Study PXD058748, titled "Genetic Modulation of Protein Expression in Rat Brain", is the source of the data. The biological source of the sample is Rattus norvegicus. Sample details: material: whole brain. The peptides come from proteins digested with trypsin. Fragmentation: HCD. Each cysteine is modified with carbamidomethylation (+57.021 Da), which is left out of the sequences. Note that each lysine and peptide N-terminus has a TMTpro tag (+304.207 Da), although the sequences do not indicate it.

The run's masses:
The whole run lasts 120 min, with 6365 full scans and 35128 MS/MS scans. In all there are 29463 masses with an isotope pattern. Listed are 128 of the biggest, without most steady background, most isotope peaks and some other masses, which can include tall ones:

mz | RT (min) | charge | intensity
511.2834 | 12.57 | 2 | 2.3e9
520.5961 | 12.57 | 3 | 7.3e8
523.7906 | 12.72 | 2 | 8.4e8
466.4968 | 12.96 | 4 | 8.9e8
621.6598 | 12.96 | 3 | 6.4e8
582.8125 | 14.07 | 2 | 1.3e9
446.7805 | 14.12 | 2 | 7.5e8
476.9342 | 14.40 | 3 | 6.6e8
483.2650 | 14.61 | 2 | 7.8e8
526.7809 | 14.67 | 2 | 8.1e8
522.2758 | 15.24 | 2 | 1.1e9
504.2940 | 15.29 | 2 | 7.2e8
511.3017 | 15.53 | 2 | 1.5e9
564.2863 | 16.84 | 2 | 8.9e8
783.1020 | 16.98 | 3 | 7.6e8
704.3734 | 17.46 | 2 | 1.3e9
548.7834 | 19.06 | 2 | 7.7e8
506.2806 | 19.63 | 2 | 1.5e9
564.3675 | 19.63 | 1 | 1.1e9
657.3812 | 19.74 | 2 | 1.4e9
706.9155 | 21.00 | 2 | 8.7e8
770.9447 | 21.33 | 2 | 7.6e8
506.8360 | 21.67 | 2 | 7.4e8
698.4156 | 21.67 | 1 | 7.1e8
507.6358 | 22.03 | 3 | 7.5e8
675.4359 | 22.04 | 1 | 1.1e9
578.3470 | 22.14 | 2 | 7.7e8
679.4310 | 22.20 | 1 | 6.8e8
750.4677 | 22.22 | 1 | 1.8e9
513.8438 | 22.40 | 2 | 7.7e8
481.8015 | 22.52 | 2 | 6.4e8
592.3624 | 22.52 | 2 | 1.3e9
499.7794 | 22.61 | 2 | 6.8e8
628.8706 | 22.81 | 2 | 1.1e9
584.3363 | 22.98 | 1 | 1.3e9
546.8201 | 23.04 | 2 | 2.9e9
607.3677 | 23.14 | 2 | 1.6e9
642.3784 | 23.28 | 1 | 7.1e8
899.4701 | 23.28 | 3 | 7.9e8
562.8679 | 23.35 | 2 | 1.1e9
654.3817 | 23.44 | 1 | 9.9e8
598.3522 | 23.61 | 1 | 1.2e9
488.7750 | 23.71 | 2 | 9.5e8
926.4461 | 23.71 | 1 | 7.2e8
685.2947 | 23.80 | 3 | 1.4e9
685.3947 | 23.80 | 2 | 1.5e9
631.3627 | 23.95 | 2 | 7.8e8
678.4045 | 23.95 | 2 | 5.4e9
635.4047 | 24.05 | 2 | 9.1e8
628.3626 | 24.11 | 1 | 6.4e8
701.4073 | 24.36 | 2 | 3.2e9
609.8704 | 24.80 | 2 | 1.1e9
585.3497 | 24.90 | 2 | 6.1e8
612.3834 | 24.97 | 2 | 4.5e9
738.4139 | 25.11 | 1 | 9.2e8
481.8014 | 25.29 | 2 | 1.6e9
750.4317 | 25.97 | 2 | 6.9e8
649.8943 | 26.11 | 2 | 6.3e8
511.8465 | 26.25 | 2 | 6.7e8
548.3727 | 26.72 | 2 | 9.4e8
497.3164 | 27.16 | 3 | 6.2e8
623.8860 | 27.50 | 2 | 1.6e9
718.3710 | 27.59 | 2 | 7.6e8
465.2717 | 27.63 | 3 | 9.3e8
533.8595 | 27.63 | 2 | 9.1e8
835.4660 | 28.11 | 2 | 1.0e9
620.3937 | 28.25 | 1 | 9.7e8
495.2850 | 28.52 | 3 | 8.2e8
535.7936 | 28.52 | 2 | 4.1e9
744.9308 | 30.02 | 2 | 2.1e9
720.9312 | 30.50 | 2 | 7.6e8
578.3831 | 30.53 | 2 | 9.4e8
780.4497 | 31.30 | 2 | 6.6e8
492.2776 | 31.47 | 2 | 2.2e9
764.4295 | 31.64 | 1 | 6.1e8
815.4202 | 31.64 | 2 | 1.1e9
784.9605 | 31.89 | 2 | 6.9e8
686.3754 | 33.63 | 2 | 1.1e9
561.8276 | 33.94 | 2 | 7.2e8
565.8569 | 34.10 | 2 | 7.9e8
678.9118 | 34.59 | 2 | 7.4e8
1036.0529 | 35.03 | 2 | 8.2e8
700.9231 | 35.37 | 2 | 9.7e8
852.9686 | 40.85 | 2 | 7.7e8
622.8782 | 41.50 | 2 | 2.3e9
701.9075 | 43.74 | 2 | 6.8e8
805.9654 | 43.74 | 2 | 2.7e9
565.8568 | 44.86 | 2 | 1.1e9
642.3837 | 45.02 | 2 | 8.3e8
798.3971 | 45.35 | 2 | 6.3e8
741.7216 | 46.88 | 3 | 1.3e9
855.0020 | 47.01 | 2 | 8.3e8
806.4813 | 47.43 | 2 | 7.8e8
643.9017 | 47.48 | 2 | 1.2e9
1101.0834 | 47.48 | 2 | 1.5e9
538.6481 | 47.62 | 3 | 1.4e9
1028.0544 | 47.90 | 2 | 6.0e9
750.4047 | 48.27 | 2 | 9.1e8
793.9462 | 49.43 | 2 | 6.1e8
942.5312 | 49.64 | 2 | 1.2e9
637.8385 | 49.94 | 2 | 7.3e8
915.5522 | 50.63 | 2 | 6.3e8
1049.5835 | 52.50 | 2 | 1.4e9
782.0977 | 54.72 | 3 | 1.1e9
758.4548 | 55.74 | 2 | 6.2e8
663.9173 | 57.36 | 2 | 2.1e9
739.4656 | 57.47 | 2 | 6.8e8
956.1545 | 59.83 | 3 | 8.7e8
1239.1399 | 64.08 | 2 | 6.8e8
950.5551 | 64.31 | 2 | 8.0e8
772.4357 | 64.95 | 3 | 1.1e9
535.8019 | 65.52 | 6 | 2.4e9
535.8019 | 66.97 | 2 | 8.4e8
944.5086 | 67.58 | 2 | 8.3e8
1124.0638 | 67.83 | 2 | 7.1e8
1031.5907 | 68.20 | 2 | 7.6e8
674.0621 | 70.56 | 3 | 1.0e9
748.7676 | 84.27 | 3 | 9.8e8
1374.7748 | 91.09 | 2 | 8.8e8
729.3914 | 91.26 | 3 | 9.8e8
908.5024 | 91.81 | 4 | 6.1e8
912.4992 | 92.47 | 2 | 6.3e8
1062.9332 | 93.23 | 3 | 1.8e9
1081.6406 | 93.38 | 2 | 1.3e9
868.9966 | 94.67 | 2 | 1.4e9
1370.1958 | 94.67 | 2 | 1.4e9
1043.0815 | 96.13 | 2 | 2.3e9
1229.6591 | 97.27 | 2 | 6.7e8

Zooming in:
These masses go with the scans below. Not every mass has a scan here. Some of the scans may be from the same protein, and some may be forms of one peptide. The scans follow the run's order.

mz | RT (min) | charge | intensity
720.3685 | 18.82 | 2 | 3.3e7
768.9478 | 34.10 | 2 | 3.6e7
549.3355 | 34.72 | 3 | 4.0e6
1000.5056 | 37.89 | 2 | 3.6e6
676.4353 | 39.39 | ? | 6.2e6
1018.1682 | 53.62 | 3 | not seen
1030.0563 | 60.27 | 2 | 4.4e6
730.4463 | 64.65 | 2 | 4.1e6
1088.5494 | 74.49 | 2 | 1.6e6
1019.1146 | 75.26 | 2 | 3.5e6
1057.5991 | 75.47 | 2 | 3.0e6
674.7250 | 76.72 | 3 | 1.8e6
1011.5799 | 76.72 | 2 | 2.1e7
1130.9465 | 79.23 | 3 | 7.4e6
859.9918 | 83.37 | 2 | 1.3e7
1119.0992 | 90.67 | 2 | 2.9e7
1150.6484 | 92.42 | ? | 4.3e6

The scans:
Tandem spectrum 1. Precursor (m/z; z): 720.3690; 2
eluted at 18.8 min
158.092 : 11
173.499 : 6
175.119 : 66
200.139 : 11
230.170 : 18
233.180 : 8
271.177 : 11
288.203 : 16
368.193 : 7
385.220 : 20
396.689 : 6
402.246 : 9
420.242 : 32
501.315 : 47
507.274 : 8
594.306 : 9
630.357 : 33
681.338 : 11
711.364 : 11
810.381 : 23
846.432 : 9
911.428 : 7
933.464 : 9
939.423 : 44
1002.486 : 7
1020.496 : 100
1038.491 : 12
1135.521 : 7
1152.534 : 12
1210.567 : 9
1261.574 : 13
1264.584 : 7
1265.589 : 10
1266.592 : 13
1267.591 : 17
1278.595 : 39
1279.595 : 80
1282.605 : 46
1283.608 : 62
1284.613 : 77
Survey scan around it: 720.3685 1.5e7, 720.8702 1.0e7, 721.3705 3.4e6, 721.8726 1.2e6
Assigned peaks:
mz,ion
175.12,y1+
288.20,y2+
402.25,y3+
501.32,y4+
630.36,y5+
846.43,y7+
933.46,y8+
1020.50,y9+
420.24,b1+
507.27,b2+
594.31,b3+
681.34,b4+
810.38,b5+
939.42,b6+
1038.49,b7+
1152.53,b8+
158.09,y1-NH3+
271.18,y2-NH3+
385.22,y3-NH3+
1002.49,y9-H2O+
911.43,a6+
711.36,prec-H2O++
Best match: DSSSEEVNLR, 0.99
Protein: Spartin (Spart, E9PT90)

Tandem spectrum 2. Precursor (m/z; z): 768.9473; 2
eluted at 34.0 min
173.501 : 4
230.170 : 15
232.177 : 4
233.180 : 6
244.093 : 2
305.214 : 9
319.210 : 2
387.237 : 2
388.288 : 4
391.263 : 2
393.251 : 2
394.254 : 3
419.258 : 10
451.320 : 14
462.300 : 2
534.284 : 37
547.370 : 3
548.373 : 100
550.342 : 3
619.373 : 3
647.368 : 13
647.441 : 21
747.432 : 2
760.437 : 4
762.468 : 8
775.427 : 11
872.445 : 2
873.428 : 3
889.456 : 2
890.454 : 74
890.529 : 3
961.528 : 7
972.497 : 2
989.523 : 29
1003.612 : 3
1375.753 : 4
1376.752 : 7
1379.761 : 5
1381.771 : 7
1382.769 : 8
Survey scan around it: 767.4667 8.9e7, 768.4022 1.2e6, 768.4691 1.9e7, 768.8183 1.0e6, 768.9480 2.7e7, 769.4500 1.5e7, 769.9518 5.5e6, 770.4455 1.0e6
Assigned peaks:
mz,ion
451.32,y1+
548.37,y2+
647.44,y3+
762.47,y4+
890.53,y5+
1003.61,y6+
419.26,b1+
534.28,b2+
647.37,b3+
775.43,b4+
890.45,b5+
989.52,b6+
872.45,b5-H2O+
873.43,b5-NH3+
972.50,b6-NH3+
391.26,a1+
619.37,a3+
747.43,a4+
961.53,a6+
760.44,prec-NH3++
244.09,internal QD
305.21,cleaved tag
Best match: NDLQDVPK, 0.99
Protein: Spartin (Spart, E9PT90)

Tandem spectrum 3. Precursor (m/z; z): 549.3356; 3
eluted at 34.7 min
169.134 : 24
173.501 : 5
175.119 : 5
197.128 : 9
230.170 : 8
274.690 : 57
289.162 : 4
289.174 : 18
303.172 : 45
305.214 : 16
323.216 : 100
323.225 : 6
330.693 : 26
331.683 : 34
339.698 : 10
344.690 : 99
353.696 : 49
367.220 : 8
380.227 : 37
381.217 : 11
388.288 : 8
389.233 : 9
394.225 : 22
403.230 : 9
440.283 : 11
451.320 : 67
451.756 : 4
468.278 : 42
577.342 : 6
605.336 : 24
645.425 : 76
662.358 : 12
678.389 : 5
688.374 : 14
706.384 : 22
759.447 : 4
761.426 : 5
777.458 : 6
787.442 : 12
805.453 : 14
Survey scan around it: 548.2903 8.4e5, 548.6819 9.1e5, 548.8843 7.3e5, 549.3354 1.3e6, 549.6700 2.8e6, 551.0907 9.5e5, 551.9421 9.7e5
Assigned peaks:
mz,ion
451.32,y1+
274.69,y2++
645.43,y3+
323.22,y3++
468.28,b1+
605.34,b2+
303.17,b2++
706.38,b3+
353.70,b3++
805.45,b4+
403.23,b4++
451.76,b5++
688.37,b3-H2O+
344.69,b3-H2O++
787.44,b4-H2O+
394.23,b4-H2O++
440.28,a1+
577.34,a2+
678.39,a3+
777.46,a4+
169.13,internal VP-CO
197.13,internal VP
305.21,cleaved tag
Best match: YHTVPVPPK, 0.99
Protein: Complex I assembly factor TMEM126B, mitochondrial (Tmem126b, B2RZD2)

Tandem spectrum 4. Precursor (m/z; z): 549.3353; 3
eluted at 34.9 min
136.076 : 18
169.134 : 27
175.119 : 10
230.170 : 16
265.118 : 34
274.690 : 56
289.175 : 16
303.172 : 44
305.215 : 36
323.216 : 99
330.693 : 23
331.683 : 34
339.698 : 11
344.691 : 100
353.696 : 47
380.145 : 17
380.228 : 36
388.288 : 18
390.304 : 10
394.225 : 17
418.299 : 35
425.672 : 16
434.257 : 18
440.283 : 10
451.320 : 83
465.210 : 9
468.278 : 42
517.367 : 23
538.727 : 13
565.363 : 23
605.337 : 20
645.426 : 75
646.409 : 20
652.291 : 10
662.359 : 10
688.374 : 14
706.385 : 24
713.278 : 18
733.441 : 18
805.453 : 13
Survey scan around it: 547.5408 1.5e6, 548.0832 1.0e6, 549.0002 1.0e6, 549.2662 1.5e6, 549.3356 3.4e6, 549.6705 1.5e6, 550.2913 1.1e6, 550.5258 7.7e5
The same precursor as scan 3 and at about the same time. Recurring here: scan 3's b2++, b3+, b3++, b4+, y1+, y2++, y3+ and y3++.
Assigned peaks:
mz,ion
451.32,y1+
274.69,y2++
645.43,y3+
323.22,y3++
468.28,b1+
605.34,b2+
303.17,b2++
706.39,b3+
353.70,b3++
805.45,b4+
688.37,b3-H2O+
344.69,b3-H2O++
394.23,b4-H2O++
440.28,a1+
136.08,immonium Y
305.22,cleaved tag
Best match: YHTVPVPPK, 0.99
Protein: Complex I assembly factor TMEM126B, mitochondrial (Tmem126b, B2RZD2)

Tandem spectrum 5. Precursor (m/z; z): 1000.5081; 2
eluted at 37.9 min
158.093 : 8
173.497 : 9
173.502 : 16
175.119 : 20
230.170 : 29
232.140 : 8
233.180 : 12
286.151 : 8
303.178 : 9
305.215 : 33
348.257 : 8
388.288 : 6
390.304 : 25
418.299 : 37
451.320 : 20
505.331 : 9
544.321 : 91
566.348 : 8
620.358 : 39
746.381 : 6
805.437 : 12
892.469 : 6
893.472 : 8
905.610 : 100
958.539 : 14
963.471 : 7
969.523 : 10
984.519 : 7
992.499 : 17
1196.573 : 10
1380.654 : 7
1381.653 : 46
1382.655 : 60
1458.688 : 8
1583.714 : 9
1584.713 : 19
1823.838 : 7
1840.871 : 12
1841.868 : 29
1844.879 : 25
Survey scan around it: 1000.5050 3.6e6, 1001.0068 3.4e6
Assigned peaks:
mz,ion
175.12,y1+
232.14,y2+
303.18,y3+
544.32,y5+
746.38,y7+
1380.65,y13+
418.30,b1+
505.33,b2+
620.36,b3+
805.44,b5+
892.47,b6+
158.09,y1-NH3+
286.15,y3-NH3+
390.30,a1+
305.22,cleaved tag
Best match: LSDGQSFSQSDLQAGR, 0.99
Protein: Chondroitin sulfate proteoglycan 4 (Cspg4, Q00657)

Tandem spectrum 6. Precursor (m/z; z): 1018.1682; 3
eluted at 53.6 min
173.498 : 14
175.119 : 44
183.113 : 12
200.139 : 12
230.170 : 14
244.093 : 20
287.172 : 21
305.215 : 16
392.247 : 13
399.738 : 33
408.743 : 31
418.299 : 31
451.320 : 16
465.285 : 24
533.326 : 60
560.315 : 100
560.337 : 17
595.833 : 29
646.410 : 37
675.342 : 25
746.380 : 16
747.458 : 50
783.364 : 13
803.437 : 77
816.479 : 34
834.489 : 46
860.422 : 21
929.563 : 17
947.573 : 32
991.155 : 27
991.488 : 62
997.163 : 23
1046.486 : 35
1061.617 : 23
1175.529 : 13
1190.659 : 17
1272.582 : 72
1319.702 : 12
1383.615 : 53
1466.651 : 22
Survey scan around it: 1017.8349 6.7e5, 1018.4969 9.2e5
Assigned peaks:
mz,ion
175.12,y1+
560.32,y5+
675.34,y6+
746.38,y7+
860.42,y8+
1046.49,y10+
1175.53,y11+
1272.58,y12+
418.30,b1+
533.33,b2+
646.41,b3+
747.46,b4+
834.49,b5+
947.57,b6+
1061.62,b7+
1190.66,b8+
1319.70,b9+
1383.62,y13-NH3+
816.48,b5-H2O+
929.56,b6-H2O+
244.09,internal NE
305.22,cleaved tag
Best match: LDLTSLNEESVM[Oxidation]QPEGENADSQAVR, 0.90
Protein: Ribosomal protein S6 kinase delta-1 (Rps6kc1, A0A0G2KB60)

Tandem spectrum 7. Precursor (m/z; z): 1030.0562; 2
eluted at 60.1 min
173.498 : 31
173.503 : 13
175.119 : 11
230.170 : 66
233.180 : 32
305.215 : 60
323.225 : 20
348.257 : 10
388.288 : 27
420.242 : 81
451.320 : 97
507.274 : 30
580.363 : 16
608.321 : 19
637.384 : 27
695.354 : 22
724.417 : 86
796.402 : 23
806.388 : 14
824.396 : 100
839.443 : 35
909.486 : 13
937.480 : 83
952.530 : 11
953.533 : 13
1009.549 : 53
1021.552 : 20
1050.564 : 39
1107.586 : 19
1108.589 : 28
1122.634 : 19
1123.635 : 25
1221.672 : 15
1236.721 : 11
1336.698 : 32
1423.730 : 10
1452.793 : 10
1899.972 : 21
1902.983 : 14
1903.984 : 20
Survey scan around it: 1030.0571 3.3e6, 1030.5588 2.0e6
Assigned peaks:
mz,ion
451.32,y1+
580.36,y2+
637.38,y3+
724.42,y4+
839.44,y5+
952.53,y6+
1009.55,y7+
1122.63,y8+
420.24,b1+
507.27,b2+
608.32,b3+
695.35,b4+
824.40,b5+
937.48,b6+
1050.56,b7+
1107.59,b8+
806.39,b5-H2O+
796.40,a5+
909.49,a6+
1021.55,prec-NH3++
305.22,cleaved tag
953.53,y6+ M+1
1123.64,y8+ M+1
Best match: DSTSELLGLDSGEK, 0.99
Protein: Ribosomal protein S6 kinase delta-1 (Rps6kc1, A0A0G2KB60)

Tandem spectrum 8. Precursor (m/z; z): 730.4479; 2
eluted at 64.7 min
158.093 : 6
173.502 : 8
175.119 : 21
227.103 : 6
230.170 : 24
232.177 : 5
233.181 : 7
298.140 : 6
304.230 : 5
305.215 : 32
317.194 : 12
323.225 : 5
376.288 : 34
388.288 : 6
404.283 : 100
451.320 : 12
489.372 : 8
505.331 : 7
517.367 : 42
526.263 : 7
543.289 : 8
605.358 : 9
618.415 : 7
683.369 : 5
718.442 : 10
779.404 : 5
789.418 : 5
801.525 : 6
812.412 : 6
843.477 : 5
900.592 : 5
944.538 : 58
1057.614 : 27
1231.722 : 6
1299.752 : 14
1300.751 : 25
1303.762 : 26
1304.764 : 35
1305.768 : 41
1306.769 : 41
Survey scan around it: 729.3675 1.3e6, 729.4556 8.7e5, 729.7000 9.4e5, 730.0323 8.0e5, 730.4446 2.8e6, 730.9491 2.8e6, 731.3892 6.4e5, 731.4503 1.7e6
Assigned peaks:
mz,ion
175.12,y1+
317.19,y3+
543.29,y5+
404.28,b1+
505.33,b2+
618.42,b3+
158.09,y1-NH3+
526.26,y5-NH3+
376.29,a1+
298.14,internal PEA
305.22,cleaved tag
Best match: VTLLSVPEAAR, 0.90
Protein: Chondroitin sulfate proteoglycan 4 (Cspg4, Q00657)

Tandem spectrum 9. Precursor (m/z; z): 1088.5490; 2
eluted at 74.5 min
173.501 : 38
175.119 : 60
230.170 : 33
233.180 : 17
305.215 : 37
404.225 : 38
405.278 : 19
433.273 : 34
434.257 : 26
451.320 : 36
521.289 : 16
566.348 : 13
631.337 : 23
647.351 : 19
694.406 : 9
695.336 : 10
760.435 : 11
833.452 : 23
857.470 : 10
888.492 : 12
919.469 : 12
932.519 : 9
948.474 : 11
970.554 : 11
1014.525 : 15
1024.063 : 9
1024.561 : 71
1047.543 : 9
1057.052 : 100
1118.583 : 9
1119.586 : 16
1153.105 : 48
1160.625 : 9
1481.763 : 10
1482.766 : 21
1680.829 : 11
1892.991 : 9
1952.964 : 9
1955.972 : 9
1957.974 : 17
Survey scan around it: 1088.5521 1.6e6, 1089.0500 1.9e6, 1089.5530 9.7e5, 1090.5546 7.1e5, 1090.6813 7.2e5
Assigned peaks:
mz,ion
175.12,y1+
833.45,y7+
932.52,y8+
1118.58,y10+
1481.76,y13+
433.27,b1+
695.34,b3+
631.34,b3-CH4SO+
405.28,a1+
305.22,cleaved tag
Best match: QM[Oxidation]DYTVGEVPISFVDR, 0.90
Protein: Dolichol-phosphate mannosyltransferase subunit 1 (Dpm1, A6JXN5)

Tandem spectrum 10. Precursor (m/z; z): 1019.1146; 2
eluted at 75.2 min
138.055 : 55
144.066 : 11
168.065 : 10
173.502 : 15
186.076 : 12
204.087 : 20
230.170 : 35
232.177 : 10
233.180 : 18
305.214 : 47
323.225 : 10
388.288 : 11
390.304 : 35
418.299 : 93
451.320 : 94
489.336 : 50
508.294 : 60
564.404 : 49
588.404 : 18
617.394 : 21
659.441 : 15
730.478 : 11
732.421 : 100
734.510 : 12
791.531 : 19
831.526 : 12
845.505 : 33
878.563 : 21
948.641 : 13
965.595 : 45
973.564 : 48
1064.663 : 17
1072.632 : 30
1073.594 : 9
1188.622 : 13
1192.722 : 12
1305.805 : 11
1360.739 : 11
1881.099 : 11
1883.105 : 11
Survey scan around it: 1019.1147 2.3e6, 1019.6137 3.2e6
Assigned peaks:
mz,ion
451.32,y1+
564.40,y2+
734.51,y4+
791.53,y5+
878.56,y6+
965.60,y7+
1064.66,y8+
1192.72,y9+
1305.81,y10+
418.30,b1+
489.34,b2+
617.39,b3+
732.42,b4+
845.51,b5+
973.56,b6+
1072.63,b7+
1360.74,b11+
390.30,a1+
305.21,cleaved tag
Best match: LAQDIQVSSGGILK, 0.99
Protein: Ectonucleoside triphosphate diphosphohydrolase 1 (Entpd1, P97687)

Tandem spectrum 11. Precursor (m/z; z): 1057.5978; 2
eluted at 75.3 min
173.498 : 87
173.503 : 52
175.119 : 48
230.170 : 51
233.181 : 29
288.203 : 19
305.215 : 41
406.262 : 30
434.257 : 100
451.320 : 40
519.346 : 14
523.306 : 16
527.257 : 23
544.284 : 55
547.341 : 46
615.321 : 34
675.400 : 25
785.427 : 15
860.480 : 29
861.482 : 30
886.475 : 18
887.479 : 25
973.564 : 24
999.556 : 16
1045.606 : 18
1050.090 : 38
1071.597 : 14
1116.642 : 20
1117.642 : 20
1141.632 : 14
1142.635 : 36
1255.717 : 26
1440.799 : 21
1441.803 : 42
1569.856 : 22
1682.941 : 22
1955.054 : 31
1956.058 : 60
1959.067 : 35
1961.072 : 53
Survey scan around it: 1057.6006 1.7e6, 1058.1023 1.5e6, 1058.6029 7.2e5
Assigned peaks:
mz,ion
175.12,y1+
544.28,y5+
615.32,y6+
785.43,y8+
886.48,y9+
999.56,y10+
1141.63,y12+
434.26,b1+
547.34,b2+
675.40,b3+
860.48,b5+
973.56,b6+
527.26,y5-NH3+
406.26,a1+
519.35,a2+
305.22,cleaved tag
861.48,b5+ M+1
Best match: ELQGQIAAITGIAPGSQR, 0.99
Protein: Ubiquitin thioesterase OTU1 (Yod1, Q32Q05)

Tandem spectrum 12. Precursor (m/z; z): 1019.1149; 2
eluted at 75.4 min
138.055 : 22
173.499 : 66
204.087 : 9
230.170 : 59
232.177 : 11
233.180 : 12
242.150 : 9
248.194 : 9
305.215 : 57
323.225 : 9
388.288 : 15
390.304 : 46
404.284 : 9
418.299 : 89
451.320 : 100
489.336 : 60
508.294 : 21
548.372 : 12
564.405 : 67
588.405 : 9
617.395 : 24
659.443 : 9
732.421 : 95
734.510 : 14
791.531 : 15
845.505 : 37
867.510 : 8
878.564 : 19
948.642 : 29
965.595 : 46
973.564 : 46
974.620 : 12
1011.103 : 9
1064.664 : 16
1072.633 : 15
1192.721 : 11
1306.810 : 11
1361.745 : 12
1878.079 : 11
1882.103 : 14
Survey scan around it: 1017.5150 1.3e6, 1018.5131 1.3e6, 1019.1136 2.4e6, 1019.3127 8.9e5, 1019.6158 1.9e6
Same precursor as scan 10 and at about the same time. Shared peaks include that scan's y1+, y2+, y4+, y5+, y6+, y7+, y8+ and y9+.
Assigned peaks:
mz,ion
451.32,y1+
564.41,y2+
734.51,y4+
791.53,y5+
878.56,y6+
965.60,y7+
1064.66,y8+
1192.72,y9+
418.30,b1+
489.34,b2+
617.40,b3+
732.42,b4+
845.51,b5+
973.56,b6+
1072.63,b7+
390.30,a1+
242.15,internal IQ
305.22,cleaved tag
Best match: LAQDIQVSSGGILK, 0.99
Protein: Ectonucleoside triphosphate diphosphohydrolase 1 (Entpd1, P97687)

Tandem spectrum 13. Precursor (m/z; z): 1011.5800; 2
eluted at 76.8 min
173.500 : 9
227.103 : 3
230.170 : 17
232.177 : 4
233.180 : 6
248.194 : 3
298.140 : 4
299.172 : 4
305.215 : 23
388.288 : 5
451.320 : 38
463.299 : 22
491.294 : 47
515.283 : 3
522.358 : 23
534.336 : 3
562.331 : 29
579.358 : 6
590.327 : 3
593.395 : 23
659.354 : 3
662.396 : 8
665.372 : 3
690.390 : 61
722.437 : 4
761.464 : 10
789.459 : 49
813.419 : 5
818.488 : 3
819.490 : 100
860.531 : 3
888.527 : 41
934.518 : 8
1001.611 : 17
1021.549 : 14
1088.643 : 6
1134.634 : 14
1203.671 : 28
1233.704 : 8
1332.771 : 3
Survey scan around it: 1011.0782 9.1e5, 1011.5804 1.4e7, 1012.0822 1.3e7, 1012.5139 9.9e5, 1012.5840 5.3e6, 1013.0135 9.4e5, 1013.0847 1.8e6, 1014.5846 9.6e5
Assigned peaks:
mz,ion
451.32,y1+
522.36,y2+
593.40,y3+
722.44,y4+
819.49,y5+
934.52,y6+
1021.55,y7+
1134.63,y8+
1233.70,y9+
1332.77,y10+
491.29,b1+
562.33,b2+
690.39,b3+
789.46,b4+
888.53,b5+
1001.61,b6+
1088.64,b7+
1203.67,b8+
463.30,a1+
534.34,a2+
662.40,a3+
761.46,a4+
860.53,a5+
227.10,internal PE
298.14,internal PEA
299.17,internal AQV
305.22,cleaved tag
Best match: WAQVVLSDPEAAK, 0.99
Protein: Glucosylceramidase (Gba1, B2RYC9)

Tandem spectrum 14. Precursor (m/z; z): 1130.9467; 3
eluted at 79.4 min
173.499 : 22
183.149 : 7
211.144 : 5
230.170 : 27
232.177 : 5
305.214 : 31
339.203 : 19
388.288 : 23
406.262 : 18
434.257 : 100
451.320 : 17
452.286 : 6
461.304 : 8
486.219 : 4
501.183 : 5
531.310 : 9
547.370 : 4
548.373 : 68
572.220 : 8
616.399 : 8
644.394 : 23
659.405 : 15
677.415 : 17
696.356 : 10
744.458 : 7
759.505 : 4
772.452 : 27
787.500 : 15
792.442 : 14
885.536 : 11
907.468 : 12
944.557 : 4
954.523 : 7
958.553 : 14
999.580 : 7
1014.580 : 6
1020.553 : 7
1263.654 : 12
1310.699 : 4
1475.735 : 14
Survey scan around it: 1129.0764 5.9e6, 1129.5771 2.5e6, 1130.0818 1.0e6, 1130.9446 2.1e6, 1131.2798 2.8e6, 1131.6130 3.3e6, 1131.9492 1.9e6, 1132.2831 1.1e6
Assigned peaks:
mz,ion
451.32,y1+
548.37,y2+
677.42,y3+
792.44,y4+
907.47,y5+
1020.55,y6+
1263.65,y8+
1475.74,y10+
954.52,y11++
434.26,b1+
531.31,b2+
644.39,b3+
772.45,b4+
885.54,b5+
1014.58,b6+
958.55,b12++
659.41,y3-H2O+
406.26,a1+
616.40,a3+
744.46,a4+
183.15,internal PI-CO
211.14,internal PI
339.20,internal PIQ
452.29,internal PIQI
486.22,internal QIED
696.36,internal PIQIED
787.50,internal PSAVK
305.21,cleaved tag
Best match: EPIQIEDPSAVKPDGWLDDEPK, 0.99
Protein: Calmegin (Clgn, D3ZFS2)

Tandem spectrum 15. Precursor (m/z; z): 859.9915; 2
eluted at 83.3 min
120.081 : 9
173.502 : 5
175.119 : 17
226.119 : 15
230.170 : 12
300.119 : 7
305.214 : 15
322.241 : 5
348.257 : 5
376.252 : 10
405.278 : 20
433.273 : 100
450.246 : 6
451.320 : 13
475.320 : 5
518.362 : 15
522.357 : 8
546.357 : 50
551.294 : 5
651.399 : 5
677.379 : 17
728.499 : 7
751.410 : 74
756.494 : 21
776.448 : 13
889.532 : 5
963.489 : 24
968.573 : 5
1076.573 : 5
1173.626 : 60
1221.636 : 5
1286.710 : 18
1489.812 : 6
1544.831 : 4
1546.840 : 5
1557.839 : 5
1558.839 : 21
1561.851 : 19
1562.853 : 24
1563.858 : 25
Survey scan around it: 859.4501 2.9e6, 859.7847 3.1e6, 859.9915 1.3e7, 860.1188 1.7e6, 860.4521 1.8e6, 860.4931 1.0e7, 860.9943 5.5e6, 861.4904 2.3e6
Assigned peaks:
mz,ion
175.12,y1+
450.25,y4+
551.29,y5+
751.41,y7+
963.49,y9+
1076.57,y10+
1173.63,y11+
1286.71,y12+
433.27,b1+
546.36,b2+
756.49,b4+
968.57,b6+
405.28,a1+
518.36,a2+
728.50,a4+
300.12,internal PDS
120.08,immonium F
305.21,cleaved tag
Best match: QLPLPDSITGFAR, 0.99
Protein: CDGSH iron-sulfur domain-containing protein 2 (Cisd2, A0ABK0LB68)
Likely interfering peptide: AVSDVLESDPQFGFEEAK, charge 3, m/z 859.45; its peaks: y1+ 451.32, b2+ 475.32, y2+ 522.36, y3+ 651.40, b4+ 677.38, b5+ 776.45, b6+ 889.53

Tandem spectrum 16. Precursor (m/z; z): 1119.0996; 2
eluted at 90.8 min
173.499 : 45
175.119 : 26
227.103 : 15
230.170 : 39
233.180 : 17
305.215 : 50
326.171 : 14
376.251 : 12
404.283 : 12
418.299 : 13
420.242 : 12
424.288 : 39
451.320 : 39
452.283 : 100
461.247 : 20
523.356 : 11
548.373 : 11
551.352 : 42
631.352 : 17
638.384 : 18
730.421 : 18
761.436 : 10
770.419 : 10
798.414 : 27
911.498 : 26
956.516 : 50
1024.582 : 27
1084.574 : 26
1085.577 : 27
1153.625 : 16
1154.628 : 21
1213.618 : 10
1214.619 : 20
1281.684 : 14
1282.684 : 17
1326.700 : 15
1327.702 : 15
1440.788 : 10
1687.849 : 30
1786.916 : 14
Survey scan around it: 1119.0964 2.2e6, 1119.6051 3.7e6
Assigned peaks:
mz,ion
175.12,y1+
461.25,y5+
631.35,y7+
730.42,y8+
956.52,y10+
1084.57,y11+
1213.62,y12+
1326.70,y13+
452.28,b1+
551.35,b2+
638.38,b3+
798.41,b4+
911.50,b5+
1024.58,b6+
1153.63,b7+
1281.68,b8+
424.29,a1+
523.36,a2+
770.42,a4+
227.10,internal PE
326.17,internal PEV
305.22,cleaved tag
1085.58,y11+ M+1
1154.63,b7+ M+1
1282.68,b8+ M+1
1327.70,y13+ M+1
Best match: FVSCLLEQPEVAVTGAGR, 0.99
Protein: Rab3 GTPase-activating protein catalytic subunit (Rab3gap1, F1LP59)

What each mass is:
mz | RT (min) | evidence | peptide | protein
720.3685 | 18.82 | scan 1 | DSSSEEVNLR | Spart
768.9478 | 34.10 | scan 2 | NDLQDVPK | Spart
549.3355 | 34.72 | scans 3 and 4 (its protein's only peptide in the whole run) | YHTVPVPPK | Tmem126b (rests on one peptide)
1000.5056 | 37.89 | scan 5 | LSDGQSFSQSDLQAGR | Cspg4
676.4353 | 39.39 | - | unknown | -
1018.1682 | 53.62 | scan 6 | LDLTSLNEESVM[Oxidation]QPEGENADSQAVR | Rps6kc1
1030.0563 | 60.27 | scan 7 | DSTSELLGLDSGEK | Rps6kc1
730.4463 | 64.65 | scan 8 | VTLLSVPEAAR | Cspg4
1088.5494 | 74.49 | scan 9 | QM[Oxidation]DYTVGEVPISFVDR | Dpm1
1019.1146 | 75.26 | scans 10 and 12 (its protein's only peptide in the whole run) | LAQDIQVSSGGILK | Entpd1 (rests on one peptide)
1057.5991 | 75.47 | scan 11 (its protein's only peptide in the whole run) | ELQGQIAAITGIAPGSQR | Yod1 (rests on one peptide)
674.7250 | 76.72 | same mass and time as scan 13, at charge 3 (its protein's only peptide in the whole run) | WAQVVLSDPEAAK | Gba1 (rests on one peptide)
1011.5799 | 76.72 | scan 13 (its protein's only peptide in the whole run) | WAQVVLSDPEAAK | Gba1 (rests on one peptide)
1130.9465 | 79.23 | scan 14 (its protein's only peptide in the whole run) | EPIQIEDPSAVKPDGWLDDEPK | Clgn (rests on one peptide)
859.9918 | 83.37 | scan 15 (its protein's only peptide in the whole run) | QLPLPDSITGFAR | Cisd2 (rests on one peptide)
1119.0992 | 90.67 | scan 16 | FVSCLLEQPEVAVTGAGR | Rab3gap1
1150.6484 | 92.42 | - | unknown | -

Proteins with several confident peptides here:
- Scans 1 and 2: 2 peptides of Spartin (Spart, E9PT90). These scans cover residues 113-120 and 406-415 of its 682 residues.
- Scans 5 and 8: 2 peptides of Chondroitin sulfate proteoglycan 4 (Cspg4, Q00657). These scans cover residues 845-860 and 2177-2187 of its 2326 residues.
- Scans 6 and 7: 2 peptides of Ribosomal protein S6 kinase delta-1 (Rps6kc1, A0A0G2KB60). These scans cover residues 523-547 and 602-615 of its 1045 residues.